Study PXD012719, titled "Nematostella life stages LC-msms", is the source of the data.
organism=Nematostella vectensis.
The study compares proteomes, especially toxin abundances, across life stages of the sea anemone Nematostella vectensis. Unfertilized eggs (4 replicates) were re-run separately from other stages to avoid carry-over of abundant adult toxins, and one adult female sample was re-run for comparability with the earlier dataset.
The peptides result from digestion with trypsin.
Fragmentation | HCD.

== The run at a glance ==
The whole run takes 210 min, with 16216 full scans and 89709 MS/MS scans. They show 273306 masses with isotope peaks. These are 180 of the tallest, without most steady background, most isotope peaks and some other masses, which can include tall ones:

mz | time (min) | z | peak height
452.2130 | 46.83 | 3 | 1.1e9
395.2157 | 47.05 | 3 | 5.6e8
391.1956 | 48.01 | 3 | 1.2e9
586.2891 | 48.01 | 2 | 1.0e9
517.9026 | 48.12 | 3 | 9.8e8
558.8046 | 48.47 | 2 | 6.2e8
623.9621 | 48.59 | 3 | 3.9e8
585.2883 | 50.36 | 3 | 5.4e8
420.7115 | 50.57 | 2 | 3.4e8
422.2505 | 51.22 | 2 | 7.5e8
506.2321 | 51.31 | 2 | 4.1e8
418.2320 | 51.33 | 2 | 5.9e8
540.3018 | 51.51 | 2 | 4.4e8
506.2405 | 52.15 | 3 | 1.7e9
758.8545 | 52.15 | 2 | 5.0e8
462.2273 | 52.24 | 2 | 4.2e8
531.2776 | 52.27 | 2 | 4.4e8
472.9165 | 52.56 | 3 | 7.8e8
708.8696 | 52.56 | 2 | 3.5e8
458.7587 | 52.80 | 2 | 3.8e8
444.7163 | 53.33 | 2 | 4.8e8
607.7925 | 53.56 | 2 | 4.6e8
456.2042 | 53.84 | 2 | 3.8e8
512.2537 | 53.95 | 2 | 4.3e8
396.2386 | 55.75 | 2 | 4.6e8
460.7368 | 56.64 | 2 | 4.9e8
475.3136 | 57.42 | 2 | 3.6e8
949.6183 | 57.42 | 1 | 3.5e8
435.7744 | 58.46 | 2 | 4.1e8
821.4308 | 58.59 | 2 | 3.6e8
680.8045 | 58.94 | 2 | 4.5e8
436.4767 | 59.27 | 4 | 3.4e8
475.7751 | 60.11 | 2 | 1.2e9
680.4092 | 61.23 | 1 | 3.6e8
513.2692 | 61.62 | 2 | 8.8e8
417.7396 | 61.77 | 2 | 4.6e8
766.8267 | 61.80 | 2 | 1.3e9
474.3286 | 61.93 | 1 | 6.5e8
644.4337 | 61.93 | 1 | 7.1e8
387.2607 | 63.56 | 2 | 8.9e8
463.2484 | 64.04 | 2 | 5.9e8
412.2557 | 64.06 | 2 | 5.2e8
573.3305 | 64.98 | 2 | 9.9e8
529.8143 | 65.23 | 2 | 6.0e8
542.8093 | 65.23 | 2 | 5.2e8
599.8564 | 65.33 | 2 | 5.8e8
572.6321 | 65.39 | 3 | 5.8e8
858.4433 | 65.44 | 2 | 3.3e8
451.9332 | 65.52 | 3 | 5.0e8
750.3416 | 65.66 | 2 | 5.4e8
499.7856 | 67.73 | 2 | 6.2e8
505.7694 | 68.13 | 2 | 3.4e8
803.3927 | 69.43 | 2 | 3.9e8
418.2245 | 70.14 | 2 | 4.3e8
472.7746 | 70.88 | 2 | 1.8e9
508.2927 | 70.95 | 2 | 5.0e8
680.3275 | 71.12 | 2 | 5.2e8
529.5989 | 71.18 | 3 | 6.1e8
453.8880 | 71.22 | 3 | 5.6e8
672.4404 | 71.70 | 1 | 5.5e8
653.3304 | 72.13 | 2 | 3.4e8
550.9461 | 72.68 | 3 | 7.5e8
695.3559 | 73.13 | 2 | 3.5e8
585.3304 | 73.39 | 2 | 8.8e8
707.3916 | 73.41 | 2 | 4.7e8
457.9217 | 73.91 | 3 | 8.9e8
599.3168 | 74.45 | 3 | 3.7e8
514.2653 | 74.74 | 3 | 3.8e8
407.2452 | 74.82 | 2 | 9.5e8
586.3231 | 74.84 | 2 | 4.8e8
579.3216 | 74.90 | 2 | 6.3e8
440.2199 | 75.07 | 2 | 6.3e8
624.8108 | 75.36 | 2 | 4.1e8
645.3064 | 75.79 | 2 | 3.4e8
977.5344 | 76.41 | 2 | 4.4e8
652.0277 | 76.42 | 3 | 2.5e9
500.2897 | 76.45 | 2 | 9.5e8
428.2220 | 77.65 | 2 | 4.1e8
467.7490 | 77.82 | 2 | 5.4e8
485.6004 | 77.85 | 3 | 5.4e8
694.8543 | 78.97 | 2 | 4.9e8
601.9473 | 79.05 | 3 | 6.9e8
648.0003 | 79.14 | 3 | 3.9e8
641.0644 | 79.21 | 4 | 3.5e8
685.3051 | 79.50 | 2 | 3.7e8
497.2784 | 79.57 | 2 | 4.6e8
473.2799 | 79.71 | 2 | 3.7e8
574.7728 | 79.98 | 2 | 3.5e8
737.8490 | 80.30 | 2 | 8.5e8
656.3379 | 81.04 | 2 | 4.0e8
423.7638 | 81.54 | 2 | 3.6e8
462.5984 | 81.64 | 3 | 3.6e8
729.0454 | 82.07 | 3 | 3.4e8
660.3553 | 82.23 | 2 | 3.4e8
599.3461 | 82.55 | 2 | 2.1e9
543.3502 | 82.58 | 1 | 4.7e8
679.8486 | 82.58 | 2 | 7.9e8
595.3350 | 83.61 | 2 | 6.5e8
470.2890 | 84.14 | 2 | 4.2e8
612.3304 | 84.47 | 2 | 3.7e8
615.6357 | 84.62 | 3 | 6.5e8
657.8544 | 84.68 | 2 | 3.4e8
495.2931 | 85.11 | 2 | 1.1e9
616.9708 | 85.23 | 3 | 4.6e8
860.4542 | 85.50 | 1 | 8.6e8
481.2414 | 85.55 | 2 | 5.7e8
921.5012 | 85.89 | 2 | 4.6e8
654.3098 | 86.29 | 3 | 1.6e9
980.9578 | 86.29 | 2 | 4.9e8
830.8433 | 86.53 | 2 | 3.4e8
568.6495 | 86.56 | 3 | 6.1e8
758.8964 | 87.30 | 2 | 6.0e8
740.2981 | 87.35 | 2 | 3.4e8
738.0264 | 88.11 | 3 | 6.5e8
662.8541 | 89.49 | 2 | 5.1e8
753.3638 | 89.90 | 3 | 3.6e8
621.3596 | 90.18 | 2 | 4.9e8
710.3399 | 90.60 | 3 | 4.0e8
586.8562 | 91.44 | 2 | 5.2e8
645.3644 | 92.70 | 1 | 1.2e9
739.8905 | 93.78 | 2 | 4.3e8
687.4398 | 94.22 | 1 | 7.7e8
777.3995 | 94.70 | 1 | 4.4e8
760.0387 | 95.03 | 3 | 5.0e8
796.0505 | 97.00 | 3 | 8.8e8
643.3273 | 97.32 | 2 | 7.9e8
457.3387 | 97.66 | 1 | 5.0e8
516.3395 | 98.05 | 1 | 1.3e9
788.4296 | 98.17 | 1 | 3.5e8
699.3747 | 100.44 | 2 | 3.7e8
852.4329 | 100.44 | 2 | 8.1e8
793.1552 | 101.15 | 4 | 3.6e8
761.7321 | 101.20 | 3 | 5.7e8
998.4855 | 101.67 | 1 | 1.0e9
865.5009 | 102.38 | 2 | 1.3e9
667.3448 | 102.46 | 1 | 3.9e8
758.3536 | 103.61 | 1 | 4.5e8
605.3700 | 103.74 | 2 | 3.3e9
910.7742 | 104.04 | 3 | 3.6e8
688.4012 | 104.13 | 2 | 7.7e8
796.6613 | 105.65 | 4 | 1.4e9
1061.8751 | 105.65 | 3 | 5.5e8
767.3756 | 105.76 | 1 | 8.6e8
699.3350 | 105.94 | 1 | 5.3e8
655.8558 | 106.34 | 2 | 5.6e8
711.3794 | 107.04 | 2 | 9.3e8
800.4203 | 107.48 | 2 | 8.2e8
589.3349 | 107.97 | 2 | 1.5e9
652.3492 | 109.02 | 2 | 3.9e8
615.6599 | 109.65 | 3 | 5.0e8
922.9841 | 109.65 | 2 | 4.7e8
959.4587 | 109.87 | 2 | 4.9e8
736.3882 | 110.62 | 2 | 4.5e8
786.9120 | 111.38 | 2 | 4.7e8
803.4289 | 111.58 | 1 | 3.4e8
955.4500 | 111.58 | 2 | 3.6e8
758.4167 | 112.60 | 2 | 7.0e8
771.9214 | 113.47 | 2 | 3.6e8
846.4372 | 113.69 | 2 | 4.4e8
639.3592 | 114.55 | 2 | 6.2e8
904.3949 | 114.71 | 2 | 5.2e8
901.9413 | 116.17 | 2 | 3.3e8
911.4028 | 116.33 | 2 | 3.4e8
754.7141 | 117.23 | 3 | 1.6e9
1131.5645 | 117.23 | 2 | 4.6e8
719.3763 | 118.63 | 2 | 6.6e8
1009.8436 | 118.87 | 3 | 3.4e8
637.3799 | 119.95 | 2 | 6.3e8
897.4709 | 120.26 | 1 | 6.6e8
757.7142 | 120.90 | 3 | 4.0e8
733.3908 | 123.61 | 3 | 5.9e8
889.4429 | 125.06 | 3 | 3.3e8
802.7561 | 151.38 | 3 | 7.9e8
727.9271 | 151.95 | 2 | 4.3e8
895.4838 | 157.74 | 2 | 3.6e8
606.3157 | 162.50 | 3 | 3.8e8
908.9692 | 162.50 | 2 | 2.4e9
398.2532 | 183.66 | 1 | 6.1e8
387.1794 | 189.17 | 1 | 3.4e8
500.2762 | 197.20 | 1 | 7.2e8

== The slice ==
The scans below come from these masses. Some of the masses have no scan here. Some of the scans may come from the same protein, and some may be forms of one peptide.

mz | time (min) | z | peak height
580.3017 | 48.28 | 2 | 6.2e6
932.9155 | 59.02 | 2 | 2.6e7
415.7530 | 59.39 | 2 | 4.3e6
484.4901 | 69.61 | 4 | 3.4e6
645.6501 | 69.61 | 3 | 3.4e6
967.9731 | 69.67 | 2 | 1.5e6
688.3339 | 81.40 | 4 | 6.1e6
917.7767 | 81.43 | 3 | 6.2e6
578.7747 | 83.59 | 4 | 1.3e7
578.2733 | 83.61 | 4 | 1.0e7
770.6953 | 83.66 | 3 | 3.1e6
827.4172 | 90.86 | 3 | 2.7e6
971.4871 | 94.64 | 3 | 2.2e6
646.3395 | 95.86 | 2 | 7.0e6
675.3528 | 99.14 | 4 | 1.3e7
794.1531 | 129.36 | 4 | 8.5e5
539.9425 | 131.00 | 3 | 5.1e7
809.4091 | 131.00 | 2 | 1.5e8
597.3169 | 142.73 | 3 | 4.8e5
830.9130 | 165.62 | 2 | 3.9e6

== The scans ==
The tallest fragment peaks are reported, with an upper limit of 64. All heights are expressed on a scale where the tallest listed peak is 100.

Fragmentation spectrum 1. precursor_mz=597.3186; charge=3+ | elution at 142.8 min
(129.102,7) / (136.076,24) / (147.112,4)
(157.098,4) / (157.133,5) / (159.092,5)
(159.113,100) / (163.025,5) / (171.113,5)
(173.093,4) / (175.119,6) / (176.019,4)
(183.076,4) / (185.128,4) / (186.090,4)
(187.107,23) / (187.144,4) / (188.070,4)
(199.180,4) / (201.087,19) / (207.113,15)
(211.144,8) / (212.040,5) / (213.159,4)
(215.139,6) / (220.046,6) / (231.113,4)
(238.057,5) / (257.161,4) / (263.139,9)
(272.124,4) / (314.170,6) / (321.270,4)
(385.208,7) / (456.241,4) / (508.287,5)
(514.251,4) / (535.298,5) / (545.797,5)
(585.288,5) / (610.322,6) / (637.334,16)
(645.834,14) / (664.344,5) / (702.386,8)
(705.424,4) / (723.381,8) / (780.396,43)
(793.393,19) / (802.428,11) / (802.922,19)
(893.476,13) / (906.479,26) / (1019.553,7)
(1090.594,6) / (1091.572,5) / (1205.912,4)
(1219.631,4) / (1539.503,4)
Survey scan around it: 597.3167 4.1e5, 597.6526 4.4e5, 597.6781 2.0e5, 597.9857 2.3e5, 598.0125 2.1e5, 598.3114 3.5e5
Best hit: SVEALAEAILEEMTKR
Estimated confidence: high
Source protein: Death domain-containing protein (NEMVEDRAFT_v1g247717, A7SVX9)
Peaks accounted for: int. AL-CO 157.133, a2+ 159.113, int. EA-CO 173.093, y1+ 175.119, int. EA-H2O 183.076, int. AL 185.128, b2+ 187.107, int. EA 201.087, int. AEA 272.124, int. EAL 314.170, int. EALA 385.208, y4+ 535.298, y9++ 545.797, y10++ 610.322, y11-NH3++ 637.334, y11++ 645.834, y5+ 664.344, y12++ 702.386, y6+ 793.393, y14++ 802.428, y7+ 906.479, y8+ 1019.553, y9+ 1090.594, y10+ 1219.631

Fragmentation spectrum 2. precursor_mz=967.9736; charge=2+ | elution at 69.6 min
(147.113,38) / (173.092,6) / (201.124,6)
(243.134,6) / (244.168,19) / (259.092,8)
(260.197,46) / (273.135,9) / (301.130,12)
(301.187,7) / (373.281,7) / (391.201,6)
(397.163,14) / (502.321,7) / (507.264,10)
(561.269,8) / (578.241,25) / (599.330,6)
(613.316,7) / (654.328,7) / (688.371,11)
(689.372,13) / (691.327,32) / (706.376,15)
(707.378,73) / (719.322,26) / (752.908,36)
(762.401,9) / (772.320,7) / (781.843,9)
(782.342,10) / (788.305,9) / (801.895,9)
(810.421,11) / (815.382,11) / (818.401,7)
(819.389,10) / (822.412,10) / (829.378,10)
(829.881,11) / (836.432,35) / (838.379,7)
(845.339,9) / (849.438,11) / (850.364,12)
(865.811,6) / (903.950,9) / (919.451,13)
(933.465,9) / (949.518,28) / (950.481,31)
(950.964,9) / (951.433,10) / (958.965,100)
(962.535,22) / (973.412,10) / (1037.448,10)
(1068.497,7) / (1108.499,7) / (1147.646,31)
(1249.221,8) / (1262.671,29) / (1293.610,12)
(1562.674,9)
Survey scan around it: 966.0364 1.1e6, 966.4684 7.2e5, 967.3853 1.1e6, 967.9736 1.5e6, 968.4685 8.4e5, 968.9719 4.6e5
Best hit: EADDNKDGKLSMEEILK
Estimated confidence: high
Source protein: Reticulocalbin-3 (NEMVEDRAFT_v1g79348, A7RFA2)
Peaks accounted for: y1+ 147.113, a2+ 173.092, int. LS 201.124, int. EI 243.134, int. EE 259.092, y2+ 260.197, y3+ 373.281, y4+ 502.321, y13++ 752.908, y6+ 762.401, b14++ 781.843, b14++ M+1 782.342, b7+ 788.305, y14-NH3++ 801.895, y14++ 810.421, b15-H2O++ 829.378, b15-H2O++ M+1 829.881, b15++ 838.379, b8+ 845.339, y7+ 849.438, precursor-H2O++ 958.965, y8+ 962.535, b9+ 973.412, b10-H2O+ 1068.497, y10+ 1147.646, y11+ 1262.671, b14+ 1562.674

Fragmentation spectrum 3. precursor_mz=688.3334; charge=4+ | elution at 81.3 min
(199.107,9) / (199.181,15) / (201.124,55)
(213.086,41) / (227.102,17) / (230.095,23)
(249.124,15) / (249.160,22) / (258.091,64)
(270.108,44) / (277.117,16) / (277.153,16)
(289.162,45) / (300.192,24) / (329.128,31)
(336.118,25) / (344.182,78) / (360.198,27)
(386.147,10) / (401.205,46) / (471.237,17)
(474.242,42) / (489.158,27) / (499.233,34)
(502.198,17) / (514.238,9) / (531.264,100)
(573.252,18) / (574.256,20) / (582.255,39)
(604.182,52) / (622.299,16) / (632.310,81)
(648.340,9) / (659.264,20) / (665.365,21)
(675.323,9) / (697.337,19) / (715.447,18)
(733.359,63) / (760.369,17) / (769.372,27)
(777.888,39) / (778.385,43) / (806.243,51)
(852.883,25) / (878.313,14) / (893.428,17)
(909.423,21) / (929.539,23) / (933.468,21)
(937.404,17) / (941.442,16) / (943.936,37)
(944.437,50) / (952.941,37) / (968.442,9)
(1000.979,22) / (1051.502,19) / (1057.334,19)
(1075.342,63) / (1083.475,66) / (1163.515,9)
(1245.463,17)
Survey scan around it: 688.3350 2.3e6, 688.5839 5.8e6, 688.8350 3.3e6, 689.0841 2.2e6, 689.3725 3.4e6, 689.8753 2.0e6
Best hit: SLVVHEGMDDLGAGGHELSLTTGNAGGR
Estimated confidence: high
Source protein: Superoxide dismutase [Cu-Zn] (NEMVEDRAFT_v1g234825, A7S2P3)
Peaks accounted for: b2+ 201.124, y3+ 289.162, b3+ 300.192, y4+ 360.198, y5+ 474.242, y6-NH3+ 514.238, y6+ 531.264, y7+ 632.310, b6+ 665.365, y8+ 733.359, y17-NH3++ 769.372, y17++ 777.888, y17++ M+1 778.385, b17++ 852.883, b18++ 909.423, y10+ 933.468, b19-H2O++ 943.936, b19-H2O++ M+1 944.437, b19++ 952.941, b9+ 968.442, b10+ 1083.475

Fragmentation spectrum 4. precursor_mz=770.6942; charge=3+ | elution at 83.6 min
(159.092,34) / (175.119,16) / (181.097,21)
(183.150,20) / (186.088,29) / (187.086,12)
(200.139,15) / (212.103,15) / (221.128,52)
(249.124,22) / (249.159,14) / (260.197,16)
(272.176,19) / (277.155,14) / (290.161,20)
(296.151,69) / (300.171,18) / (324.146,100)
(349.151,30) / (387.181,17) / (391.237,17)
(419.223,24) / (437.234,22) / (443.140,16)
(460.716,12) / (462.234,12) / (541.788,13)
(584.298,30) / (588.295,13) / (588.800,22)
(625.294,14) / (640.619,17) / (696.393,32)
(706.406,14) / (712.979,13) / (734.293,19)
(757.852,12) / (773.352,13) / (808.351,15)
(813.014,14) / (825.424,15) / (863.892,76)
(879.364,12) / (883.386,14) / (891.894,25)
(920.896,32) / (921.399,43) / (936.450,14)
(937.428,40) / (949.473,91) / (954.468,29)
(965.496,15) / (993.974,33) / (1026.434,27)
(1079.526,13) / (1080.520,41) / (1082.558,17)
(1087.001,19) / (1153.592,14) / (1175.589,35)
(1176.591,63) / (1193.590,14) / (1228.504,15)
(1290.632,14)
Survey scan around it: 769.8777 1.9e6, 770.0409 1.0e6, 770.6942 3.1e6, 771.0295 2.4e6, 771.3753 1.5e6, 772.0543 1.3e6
Best hit: HWLFPDDDMAKEEPAHMIK
Estimated confidence: high
Source protein: Reticulocalbin-3 (NEMVEDRAFT_v1g79348, A7RFA2)
Peaks accounted for: W immonium 159.092, int. AK 200.139, y2+ 260.197, a2+ 296.151, y5++ 300.171, b2+ 324.146, y3+ 391.237, b3-H2O+ 419.223, b3+ 437.234, int. PDDD 443.140, y9++ 541.788, b4+ 584.298, y6+ 696.393, y13++ 757.852, y7+ 825.424, y15++ 863.892, b15-NH3++ 883.386, b15++ 891.894, y8-H2O+ 936.450, y16++ 937.428, y8+ 954.468, y17++ 993.974, b8+ 1026.434, y9+ 1082.558, y18++ 1087.001, y10+ 1153.592, b10+ 1228.504

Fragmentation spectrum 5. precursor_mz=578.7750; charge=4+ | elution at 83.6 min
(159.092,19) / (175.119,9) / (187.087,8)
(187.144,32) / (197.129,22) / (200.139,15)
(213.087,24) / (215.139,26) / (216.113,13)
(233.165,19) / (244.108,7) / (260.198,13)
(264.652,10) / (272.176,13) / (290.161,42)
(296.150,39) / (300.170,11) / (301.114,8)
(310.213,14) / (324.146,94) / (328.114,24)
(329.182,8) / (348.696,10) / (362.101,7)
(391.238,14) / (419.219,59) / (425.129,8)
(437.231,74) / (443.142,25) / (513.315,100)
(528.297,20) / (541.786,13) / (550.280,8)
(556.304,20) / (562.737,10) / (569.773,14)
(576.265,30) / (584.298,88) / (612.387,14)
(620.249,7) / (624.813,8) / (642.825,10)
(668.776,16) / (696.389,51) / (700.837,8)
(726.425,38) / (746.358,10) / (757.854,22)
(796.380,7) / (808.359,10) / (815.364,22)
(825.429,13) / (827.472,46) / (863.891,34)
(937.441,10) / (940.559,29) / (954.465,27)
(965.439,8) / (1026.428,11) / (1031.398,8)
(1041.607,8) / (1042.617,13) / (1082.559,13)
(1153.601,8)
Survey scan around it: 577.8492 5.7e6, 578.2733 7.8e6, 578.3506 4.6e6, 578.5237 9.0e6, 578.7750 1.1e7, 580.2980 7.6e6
Best hit: HWLFPDDDMAKEEPAHMIK as its M+2 isotope
Estimated confidence: high
Source protein: Reticulocalbin-3 (NEMVEDRAFT_v1g79348, A7RFA2)
Peaks accounted for: W immonium 159.092, int. AK 200.139, int. PD 213.087, y2+ 260.198, y4++ 264.652, a2+ 296.150, y5++ 300.170, b2+ 324.146, int. PDD 328.114, int. AKE 329.182, y6++ 348.696, int. DDM 362.101, y3+ 391.238, b3-H2O+ 419.219, b3+ 437.231, int. PDDD 443.142, y4+ 528.297, y9++ 541.786, int. PAHMI 550.280, a4+ 556.304, y15+++ 576.265, b4+ 584.298, y11++ 642.825, y6+ 696.389, y13++ 757.854, b6+ 796.380, y14++ 815.364, y7+ 825.429, y15++ 863.891, y8+ 954.465, b8+ 1026.428, y9+ 1082.559, y10+ 1153.601

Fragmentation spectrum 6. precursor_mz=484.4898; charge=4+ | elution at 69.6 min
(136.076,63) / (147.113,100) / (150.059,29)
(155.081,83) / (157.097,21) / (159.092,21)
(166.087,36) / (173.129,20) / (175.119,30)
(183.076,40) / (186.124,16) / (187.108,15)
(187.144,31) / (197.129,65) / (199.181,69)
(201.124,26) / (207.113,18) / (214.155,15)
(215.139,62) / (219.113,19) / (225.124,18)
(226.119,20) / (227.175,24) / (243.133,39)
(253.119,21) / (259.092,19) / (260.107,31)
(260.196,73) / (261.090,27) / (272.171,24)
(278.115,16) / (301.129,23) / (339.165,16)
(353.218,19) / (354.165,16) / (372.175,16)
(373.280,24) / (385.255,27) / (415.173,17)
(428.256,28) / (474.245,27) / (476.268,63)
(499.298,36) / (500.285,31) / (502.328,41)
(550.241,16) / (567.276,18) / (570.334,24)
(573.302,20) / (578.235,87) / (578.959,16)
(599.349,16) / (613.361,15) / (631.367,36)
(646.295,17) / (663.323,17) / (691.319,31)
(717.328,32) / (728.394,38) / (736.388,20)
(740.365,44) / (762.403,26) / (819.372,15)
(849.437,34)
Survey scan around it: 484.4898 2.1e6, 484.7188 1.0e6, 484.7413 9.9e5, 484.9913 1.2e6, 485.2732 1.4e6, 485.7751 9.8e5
Same neutral mass as scan 2, at another charge and at about the same time. Recurring here: scan 2's y1+, y2+, y3+, y4+, y6+ and y7+.
Best hit: EADDNKDGKLSMEEILK
Estimated confidence: high
Source protein: Reticulocalbin-3 (NEMVEDRAFT_v1g79348, A7RFA2)
Peaks accounted for: y1+ 147.113, b2-H2O+ 183.076, y3++ 187.144, y2+ 260.196, int. EEI-H2O 354.165, int. EEI 372.175, y3+ 373.280, y4+ 502.328, y15+++ 578.959, y5-H2O+ 613.361, y5+ 631.367, y6+ 762.403, y7+ 849.437

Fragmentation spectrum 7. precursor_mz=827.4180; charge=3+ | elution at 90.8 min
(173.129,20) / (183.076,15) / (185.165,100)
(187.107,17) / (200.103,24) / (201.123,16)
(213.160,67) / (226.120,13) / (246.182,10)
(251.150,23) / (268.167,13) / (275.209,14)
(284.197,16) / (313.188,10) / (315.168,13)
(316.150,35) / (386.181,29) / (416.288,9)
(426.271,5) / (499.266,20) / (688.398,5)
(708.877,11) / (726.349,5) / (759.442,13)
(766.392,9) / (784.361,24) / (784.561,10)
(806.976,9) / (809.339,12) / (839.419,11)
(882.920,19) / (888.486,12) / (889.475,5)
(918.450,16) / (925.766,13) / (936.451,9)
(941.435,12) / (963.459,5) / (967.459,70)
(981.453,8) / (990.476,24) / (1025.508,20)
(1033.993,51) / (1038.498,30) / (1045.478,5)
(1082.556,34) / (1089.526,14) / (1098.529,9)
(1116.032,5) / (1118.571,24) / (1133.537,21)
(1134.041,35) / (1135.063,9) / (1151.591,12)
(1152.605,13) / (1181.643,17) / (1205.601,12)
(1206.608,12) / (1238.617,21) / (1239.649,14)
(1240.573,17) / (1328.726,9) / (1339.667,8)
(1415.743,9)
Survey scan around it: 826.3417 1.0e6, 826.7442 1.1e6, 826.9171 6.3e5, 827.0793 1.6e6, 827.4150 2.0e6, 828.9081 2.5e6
Best hit: VIAQSGSASFDSFVGHEANSAGLVK as its M+2 isotope
Estimated confidence: high
Source protein: Carboxylesterase type B domain-containing protein (NEMVEDRAFT_v1g119959, A7SIV4)
Peaks accounted for: a2+ 185.165, b2+ 213.160, y2+ 246.182, b3+ 284.197, int. IAQ 313.188, y4+ 416.288, y7+ 688.398, y8+ 759.442, y16++ 839.419, y17++ 882.920, y9+ 888.486, y18++ 918.450, y20++ 990.476, y21++ 1033.993, b11-H2O+ 1045.478, y11+ 1082.556, y22-NH3++ 1089.526, y23++ 1133.537, y23++ M+1 1134.041, y12+ 1181.643, y14+ 1415.743

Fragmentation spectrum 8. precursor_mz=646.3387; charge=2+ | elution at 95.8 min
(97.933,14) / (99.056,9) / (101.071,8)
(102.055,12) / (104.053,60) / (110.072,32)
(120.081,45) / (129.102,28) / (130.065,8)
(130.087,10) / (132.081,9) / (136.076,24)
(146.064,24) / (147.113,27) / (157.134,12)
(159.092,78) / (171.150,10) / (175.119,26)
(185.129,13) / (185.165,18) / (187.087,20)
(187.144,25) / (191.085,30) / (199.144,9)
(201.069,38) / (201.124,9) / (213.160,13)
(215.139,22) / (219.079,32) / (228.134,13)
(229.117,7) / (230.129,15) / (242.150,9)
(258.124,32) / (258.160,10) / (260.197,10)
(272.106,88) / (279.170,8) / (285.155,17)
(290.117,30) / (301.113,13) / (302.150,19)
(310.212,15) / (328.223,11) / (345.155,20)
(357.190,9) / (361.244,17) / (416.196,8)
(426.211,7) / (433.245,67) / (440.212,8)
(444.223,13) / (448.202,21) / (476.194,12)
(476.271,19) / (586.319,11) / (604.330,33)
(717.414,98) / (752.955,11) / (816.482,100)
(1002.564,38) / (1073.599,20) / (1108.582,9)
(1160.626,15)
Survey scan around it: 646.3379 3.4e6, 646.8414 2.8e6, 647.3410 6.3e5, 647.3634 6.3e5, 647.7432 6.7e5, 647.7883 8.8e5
Best hit: MSAWVIQDTLK
Estimated confidence: high
Source protein: Reticulocalbin-3 (NEMVEDRAFT_v1g79348, A7RFA2)
Peaks accounted for: Q immonium 101.071, M immonium 104.053, y1-H2O+ 129.102, y1-NH3+ 130.087, y1+ 147.113, W immonium 159.092, int. VI-CO 185.165, int. TL-CO 187.144, a2+ 191.085, b2-H2O+ 201.069, int. VI 213.160, int. TL 215.139, b2+ 219.079, int. AW-CO 230.129, int. IQ 242.150, int. AW 258.124, y2+ 260.197, b3-H2O+ 272.106, b3+ 290.117, int. SAW 345.155, int. AWV 357.190, y3+ 361.244, int. SAWV 444.223, a4+ 448.202, b4+ 476.194, y4+ 476.271, y5-H2O+ 586.319, y5+ 604.330, y6+ 717.414, y7+ 816.482, y8+ 1002.564, y9+ 1073.599, y10+ 1160.626

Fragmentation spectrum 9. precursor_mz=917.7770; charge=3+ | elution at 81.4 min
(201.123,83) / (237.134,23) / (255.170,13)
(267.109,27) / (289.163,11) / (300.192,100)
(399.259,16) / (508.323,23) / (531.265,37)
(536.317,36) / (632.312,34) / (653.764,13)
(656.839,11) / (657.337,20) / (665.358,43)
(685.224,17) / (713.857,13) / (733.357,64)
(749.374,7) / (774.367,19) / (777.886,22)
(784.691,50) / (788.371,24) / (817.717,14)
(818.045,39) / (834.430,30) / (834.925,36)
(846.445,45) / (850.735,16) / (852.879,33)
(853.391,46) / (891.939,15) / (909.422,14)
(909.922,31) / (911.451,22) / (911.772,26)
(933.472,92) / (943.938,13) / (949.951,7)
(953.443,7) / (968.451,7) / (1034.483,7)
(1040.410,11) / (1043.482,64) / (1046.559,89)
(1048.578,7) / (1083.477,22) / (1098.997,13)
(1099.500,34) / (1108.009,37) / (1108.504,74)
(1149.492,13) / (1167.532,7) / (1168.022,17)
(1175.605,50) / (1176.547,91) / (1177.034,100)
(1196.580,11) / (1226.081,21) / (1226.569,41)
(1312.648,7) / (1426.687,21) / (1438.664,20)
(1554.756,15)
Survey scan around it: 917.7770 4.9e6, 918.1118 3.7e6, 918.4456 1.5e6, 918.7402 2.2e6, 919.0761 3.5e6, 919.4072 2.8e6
Best hit: SLVVHEGMDDLGAGGHELSLTTGNAGGR as its M+1 isotope
Estimated confidence: high
Source protein: Superoxide dismutase [Cu-Zn] (NEMVEDRAFT_v1g234825, A7S2P3)
Peaks accounted for: b2+ 201.123, int. VH 237.134, int. HE 267.109, y3+ 289.163, b3+ 300.192, b4+ 399.259, a5+ 508.323, y6+ 531.265, b5+ 536.317, y7+ 632.312, y13++ 656.839, y13++ M+1 657.337, b6+ 665.358, y15++ 713.857, y8+ 733.357, y16++ 749.374, y17++ 777.886, b16++ 788.371, y25+++ 817.717, y25+++ M+1 818.045, y18++ 834.430, y18++ M+1 834.925, y9+ 846.445, y26+++ 850.735, b17++ 852.879, y19++ 891.939, b18++ 909.422, b18++ M+1 909.922, precursor-H2O+++ 911.451, precursor-NH3+++ 911.772, y10+ 933.472, b19-H2O++ 943.938, b9+ 968.451, y22-H2O++ 1034.483, y22++ 1043.482, y11+ 1046.559, b10+ 1083.477, y23-H2O++ 1098.997, y23-NH3++ 1099.500, y23++ 1108.009, y23++ M+1 1108.504, y24-H2O++ 1167.532, y24-NH3++ 1168.022, y12+ 1175.605, y24++ 1176.547, b11+ 1196.580, y25++ 1226.081, y13+ 1312.648, y15+ 1426.687, b15+ 1438.664, y17+ 1554.756

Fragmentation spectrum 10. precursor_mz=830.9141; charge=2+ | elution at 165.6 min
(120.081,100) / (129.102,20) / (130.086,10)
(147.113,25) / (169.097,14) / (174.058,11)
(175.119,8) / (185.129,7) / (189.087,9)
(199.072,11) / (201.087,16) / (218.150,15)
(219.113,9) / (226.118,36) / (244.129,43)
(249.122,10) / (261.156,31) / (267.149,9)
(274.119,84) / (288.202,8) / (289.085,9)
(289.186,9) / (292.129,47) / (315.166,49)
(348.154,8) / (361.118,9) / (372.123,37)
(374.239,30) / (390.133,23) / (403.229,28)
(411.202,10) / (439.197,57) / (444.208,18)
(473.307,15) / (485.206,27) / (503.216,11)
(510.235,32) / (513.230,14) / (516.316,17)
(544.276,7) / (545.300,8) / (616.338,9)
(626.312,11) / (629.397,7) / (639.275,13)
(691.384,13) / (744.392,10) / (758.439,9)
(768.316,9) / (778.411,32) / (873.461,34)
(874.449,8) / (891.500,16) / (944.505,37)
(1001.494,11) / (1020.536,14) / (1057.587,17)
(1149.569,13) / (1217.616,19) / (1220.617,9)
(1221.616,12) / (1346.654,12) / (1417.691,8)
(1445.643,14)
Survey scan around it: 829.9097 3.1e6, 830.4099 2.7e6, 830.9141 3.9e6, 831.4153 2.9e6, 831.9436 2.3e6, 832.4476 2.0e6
Best hit: (+43.01)-SIAEC(+57.02)LADELINAAK
Estimated confidence: fairly high
Source protein: Small ribosomal subunit protein uS7 domain-containing protein (NEMVEDRAFT_v1g160743, A7RMZ3)
Peaks accounted for: y1-H2O+ 129.102, y1-NH3+ 130.086, y1+ 147.113, y2+ 218.150, b2-H2O+ 226.118, b2+ 244.129, y3+ 289.186, b3+ 315.166, int. AEC(+57.02) 361.118, y4+ 403.229, b4+ 444.208, y5+ 516.316, y6+ 629.397, y7+ 758.439, y8+ 873.461, y9+ 944.505, y10+ 1057.587, y11+ 1217.616, y12+ 1346.654, y13+ 1417.691

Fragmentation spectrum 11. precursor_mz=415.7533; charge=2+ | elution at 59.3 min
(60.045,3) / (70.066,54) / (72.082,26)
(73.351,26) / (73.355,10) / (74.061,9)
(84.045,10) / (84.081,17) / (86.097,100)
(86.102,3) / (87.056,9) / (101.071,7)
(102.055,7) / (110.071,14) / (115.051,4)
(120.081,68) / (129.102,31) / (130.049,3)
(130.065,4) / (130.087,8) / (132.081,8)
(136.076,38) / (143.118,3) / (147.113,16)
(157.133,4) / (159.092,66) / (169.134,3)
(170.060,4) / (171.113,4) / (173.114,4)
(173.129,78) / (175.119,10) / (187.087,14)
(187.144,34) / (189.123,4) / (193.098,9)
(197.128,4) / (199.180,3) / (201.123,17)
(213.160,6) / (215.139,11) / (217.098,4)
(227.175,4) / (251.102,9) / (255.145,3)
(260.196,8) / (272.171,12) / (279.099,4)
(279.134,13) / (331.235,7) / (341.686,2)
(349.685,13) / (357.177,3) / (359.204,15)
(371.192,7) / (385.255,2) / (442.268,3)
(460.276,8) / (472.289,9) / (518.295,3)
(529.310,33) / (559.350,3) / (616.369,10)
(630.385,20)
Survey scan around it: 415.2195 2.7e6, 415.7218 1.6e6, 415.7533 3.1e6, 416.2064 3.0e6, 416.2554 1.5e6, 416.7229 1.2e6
Best hit: SLAVEALK
Estimated confidence: high
Source protein: Lysine--tRNA ligase (NEMVEDRAFT_v1g228574, A7RR97)
Peaks accounted for: a1+ 60.045, V immonium 72.082, E-H2O immonium 84.045, K-NH3 immonium 84.081, L/I immonium 86.097, E immonium 102.055, y1-H2O+ 129.102, y1-NH3+ 130.087, y1+ 147.113, a2+ 173.129, b2+ 201.123, y2+ 260.196, y3+ 331.235, int. AVEA 371.192, y4-H2O+ 442.268, y4+ 460.276, y5+ 559.350, y6+ 630.385

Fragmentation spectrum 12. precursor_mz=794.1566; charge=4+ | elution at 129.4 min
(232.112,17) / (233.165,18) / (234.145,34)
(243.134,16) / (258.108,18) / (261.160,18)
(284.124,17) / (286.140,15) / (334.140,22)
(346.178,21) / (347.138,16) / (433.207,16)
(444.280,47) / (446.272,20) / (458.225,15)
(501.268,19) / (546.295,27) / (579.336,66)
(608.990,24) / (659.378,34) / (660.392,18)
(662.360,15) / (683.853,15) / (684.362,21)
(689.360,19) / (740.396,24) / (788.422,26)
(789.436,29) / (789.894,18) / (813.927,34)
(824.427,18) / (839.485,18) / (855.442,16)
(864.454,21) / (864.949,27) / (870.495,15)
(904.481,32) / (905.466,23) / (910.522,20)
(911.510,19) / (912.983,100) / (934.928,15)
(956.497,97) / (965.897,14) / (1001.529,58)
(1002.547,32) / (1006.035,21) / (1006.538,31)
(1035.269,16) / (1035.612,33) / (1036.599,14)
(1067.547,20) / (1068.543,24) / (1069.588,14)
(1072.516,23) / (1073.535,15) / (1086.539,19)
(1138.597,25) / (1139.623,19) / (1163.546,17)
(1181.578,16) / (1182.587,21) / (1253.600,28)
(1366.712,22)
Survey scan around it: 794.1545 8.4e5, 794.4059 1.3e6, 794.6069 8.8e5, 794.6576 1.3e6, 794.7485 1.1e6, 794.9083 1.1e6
Best hit: LVGEFLESQC(+57.02)VSPTFIIDHPEIMSPLSK
Estimated confidence: high
Source protein: Lysine--tRNA ligase (NEMVEDRAFT_v1g228574, A7RR97)
Peaks accounted for: int. FL-CO 233.165, y2+ 234.145, int. LE 243.134, int. FL 261.160, int. VGE 286.140, int. GEF 334.140, int. PTF 346.178, int. C(+57.02)VS 347.138, int. VGEF 433.207, y4+ 444.280, int. LESQ 458.225, y9++ 501.268, b5+ 546.295, y16+++ 608.990, b6+ 659.378, y6+ 662.360, y12++ 683.853, y13++ 740.396, b7+ 788.422, precursor-NH3++++ 789.894, y14++ 813.927, y15-H2O++ 855.442, y15++ 864.454, y15++ M+1 864.949, y8+ 904.481, y16++ 912.983, y17++ 956.497, y9+ 1001.529, y18++ 1006.035, y18++ M+1 1006.538, y10+ 1138.597, b10+ 1163.546, y11+ 1253.600, y12+ 1366.712

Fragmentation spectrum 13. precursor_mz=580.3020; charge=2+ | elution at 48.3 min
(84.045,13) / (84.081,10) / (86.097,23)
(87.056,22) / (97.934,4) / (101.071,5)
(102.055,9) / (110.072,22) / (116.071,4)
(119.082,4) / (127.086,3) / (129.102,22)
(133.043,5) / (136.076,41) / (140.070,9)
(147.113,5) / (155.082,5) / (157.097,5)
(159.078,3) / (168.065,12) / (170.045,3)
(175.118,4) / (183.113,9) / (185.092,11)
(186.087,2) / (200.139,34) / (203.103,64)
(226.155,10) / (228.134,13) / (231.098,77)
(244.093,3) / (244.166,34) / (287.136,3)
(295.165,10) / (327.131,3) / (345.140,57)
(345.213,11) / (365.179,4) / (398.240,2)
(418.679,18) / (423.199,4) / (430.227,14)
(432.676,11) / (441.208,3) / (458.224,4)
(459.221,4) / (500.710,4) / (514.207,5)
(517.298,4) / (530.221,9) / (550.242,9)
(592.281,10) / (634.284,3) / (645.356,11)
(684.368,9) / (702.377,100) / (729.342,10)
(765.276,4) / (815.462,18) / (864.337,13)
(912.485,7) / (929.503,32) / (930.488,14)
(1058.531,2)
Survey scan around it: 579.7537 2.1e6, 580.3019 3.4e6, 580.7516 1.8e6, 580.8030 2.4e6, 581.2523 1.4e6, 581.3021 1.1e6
Best hit: TENIGGATATPK
Estimated confidence: high
Source protein: Uncharacterized protein (NEMVEDRAFT_v1g245736, A7SJR7)
Peaks accounted for: E-H2O immonium 84.045, K-NH3 immonium 84.081, L/I immonium 86.097, N immonium 87.056, E immonium 102.055, y1-H2O+ 129.102, y1+ 147.113, int. GGA 186.087, int. NI-CO 200.139, a2+ 203.103, y2-H2O+ 226.155, int. NI 228.134, b2+ 231.098, int. EN 244.093, y2+ 244.166, int. GGAT 287.136, b3-H2O+ 327.131, b3+ 345.140, y3+ 345.213, y4-H2O+ 398.240, a4+ 430.227, b4+ 458.224, y5+ 517.298, y7+ 645.356, y8-H2O+ 684.368, y8+ 702.377, y9+ 815.462, y10-NH3+ 912.485, y10+ 929.503

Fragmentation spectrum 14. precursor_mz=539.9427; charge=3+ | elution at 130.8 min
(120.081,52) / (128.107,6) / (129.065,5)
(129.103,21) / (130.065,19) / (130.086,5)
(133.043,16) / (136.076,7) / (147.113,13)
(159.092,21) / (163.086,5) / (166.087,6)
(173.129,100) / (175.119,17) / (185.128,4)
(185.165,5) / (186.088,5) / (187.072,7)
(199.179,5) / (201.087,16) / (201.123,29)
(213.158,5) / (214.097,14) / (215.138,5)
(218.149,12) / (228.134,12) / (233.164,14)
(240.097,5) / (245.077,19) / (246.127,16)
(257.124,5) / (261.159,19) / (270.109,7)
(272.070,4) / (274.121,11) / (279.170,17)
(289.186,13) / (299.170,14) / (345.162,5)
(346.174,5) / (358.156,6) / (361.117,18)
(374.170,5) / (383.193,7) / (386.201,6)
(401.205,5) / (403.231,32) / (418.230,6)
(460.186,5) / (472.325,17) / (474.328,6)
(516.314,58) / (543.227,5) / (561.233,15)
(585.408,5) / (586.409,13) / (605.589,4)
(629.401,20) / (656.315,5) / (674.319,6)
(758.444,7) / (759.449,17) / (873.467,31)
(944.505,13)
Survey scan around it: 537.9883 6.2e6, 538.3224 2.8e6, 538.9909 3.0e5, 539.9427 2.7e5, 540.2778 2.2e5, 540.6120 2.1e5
Compared with scan 10, the neutral mass is about 43.01 Da lighter. Shared peaks include that scan's y2+, y3+, y4+, y5+, y6+, y7+, y8+ and y9+. Shifted by that mass: that scan's b2+ to 201.123, b4+ to 401.205.
Best hit: SIAEC(+57.02)LADELINAAK
Estimated confidence: high
Source protein: Small ribosomal subunit protein uS7 domain-containing protein (NEMVEDRAFT_v1g160743, A7RMZ3)
Peaks accounted for: y1-H2O+ 129.103, y1-NH3+ 130.086, C(cam) immonium 133.043, y1+ 147.113, a2+ 173.129, int. IA 185.128, int. NA 186.088, int. AD 187.072, int. AE 201.087, b2+ 201.123, y2+ 218.149, int. IN 228.134, int. DE 245.077, int. C(+57.02)L-CO 246.127, int. NAA 257.124, int. C(+57.02)L 274.121, y3+ 289.186, int. INA 299.170, int. C(+57.02)LA 345.162, int. AEC(+57.02) 361.117, b4-H2O+ 383.193, y4-NH3+ 386.201, b4+ 401.205, y4+ 403.231, int. C(+57.02)LAD 460.186, y5+ 516.314, b5-H2O+ 543.227, b5+ 561.233, y6+ 629.401, b6-H2O+ 656.315, b6+ 674.319, y7+ 758.444, y8+ 873.467, y9+ 944.505

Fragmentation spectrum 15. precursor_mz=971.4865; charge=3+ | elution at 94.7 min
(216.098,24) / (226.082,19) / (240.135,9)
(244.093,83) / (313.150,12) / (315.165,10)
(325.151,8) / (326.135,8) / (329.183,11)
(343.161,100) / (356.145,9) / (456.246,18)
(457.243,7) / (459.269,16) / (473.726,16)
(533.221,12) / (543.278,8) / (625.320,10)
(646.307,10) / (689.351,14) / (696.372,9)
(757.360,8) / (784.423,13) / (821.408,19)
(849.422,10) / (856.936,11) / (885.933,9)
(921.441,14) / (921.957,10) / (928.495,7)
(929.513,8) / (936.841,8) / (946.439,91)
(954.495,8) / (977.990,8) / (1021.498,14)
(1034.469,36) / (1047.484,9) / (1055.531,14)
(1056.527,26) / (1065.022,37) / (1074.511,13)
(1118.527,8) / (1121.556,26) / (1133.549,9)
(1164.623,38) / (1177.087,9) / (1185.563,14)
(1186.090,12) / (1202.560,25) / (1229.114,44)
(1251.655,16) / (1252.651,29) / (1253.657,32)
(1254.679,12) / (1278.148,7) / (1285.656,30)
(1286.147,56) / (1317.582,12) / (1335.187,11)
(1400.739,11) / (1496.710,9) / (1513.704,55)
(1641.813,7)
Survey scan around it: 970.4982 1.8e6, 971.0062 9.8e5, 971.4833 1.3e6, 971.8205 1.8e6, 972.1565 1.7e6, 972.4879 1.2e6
Best hit: NEVLSQLSSLAEKPVDQQPC(+57.02)TEGQVR
Estimated confidence: high
Source protein: Uncharacterized protein (NEMVEDRAFT_v1g217091, A7ST50)
Peaks accounted for: a2+ 216.098, b2-H2O+ 226.082, b2+ 244.093, a3+ 315.165, b3-H2O+ 325.151, b3-NH3+ 326.135, int. LSQ 329.183, b3+ 343.161, b4+ 456.246, y4+ 459.269, y8++ 473.726, b5+ 543.278, y6+ 689.351, y13++ 757.360, b7+ 784.423, y14++ 821.408, y15++ 885.933, y16++ 921.441, y8+ 946.439, y17++ 977.990, y18++ 1021.498, y19++ 1065.022, y9+ 1074.511, y20++ 1121.556, y21-NH3++ 1177.087, y10+ 1202.560, y22++ 1229.114, b12-H2O+ 1253.657, y23++ 1285.656, y23++ M+1 1286.147, y11+ 1317.582, y24++ 1335.187, y13+ 1513.704, y14+ 1641.813

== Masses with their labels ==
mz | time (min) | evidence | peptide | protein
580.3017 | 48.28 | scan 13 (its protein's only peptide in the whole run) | TENIGGATATPK | Uncharacterized protein (A7SJR7) (rests on one peptide)
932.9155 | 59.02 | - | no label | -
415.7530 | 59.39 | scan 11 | SLAVEALK | Lysine--tRNA ligase (A7RR97)
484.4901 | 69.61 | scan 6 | EADDNKDGKLSMEEILK | Reticulocalbin-3 (A7RFA2)
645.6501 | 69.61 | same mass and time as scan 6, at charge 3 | EADDNKDGKLSMEEILK | Reticulocalbin-3 (A7RFA2)
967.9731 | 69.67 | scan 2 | EADDNKDGKLSMEEILK | Reticulocalbin-3 (A7RFA2)
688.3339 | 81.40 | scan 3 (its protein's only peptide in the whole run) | SLVVHEGMDDLGAGGHELSLTTGNAGGR | Superoxide dismutase [Cu-Zn] (A7S2P3) (rests on one peptide)
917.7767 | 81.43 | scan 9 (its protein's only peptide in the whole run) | SLVVHEGMDDLGAGGHELSLTTGNAGGR as its M+1 isotope | Superoxide dismutase [Cu-Zn] (A7S2P3) (rests on one peptide)
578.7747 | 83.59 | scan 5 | HWLFPDDDMAKEEPAHMIK as its M+2 isotope | Reticulocalbin-3 (A7RFA2)
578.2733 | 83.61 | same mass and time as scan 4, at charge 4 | HWLFPDDDMAKEEPAHMIK | Reticulocalbin-3 (A7RFA2)
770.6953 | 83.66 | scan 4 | HWLFPDDDMAKEEPAHMIK | Reticulocalbin-3 (A7RFA2)
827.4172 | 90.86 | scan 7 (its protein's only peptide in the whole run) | VIAQSGSASFDSFVGHEANSAGLVK as its M+2 isotope | Carboxylesterase type B domain-containing protein (A7SIV4) (rests on one peptide)
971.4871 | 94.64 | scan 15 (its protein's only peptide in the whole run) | NEVLSQLSSLAEKPVDQQPC(+57.02)TEGQVR | Uncharacterized protein (A7ST50) (rests on one peptide)
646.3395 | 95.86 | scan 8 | MSAWVIQDTLK | Reticulocalbin-3 (A7RFA2)
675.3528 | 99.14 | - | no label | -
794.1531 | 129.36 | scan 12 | LVGEFLESQC(+57.02)VSPTFIIDHPEIMSPLSK | Lysine--tRNA ligase (A7RR97)
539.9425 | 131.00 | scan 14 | SIAEC(+57.02)LADELINAAK | Small ribosomal subunit protein uS7 domain-containing protein (A7RMZ3)
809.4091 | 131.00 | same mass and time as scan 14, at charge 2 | SIAEC(+57.02)LADELINAAK | Small ribosomal subunit protein uS7 domain-containing protein (A7RMZ3)
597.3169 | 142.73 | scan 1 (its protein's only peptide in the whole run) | SVEALAEAILEEMTKR | Death domain-containing protein (A7SVX9) (rests on one peptide)
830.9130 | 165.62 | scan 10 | (+43.01)-SIAEC(+57.02)LADELINAAK | Small ribosomal subunit protein uS7 domain-containing protein (A7RMZ3)

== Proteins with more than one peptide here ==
- Scans 2, 4, 5, 6 and 8: 3 peptides of Reticulocalbin-3 (NEMVEDRAFT_v1g79348, A7RFA2). These scans cover residues 135-145 and 198-233 of its 250 residues.
- Scans 11 and 12: 2 peptides of Lysine--tRNA ligase (NEMVEDRAFT_v1g228574, A7RR97). These scans cover residues 56-63 and 423-450 of its 569 residues.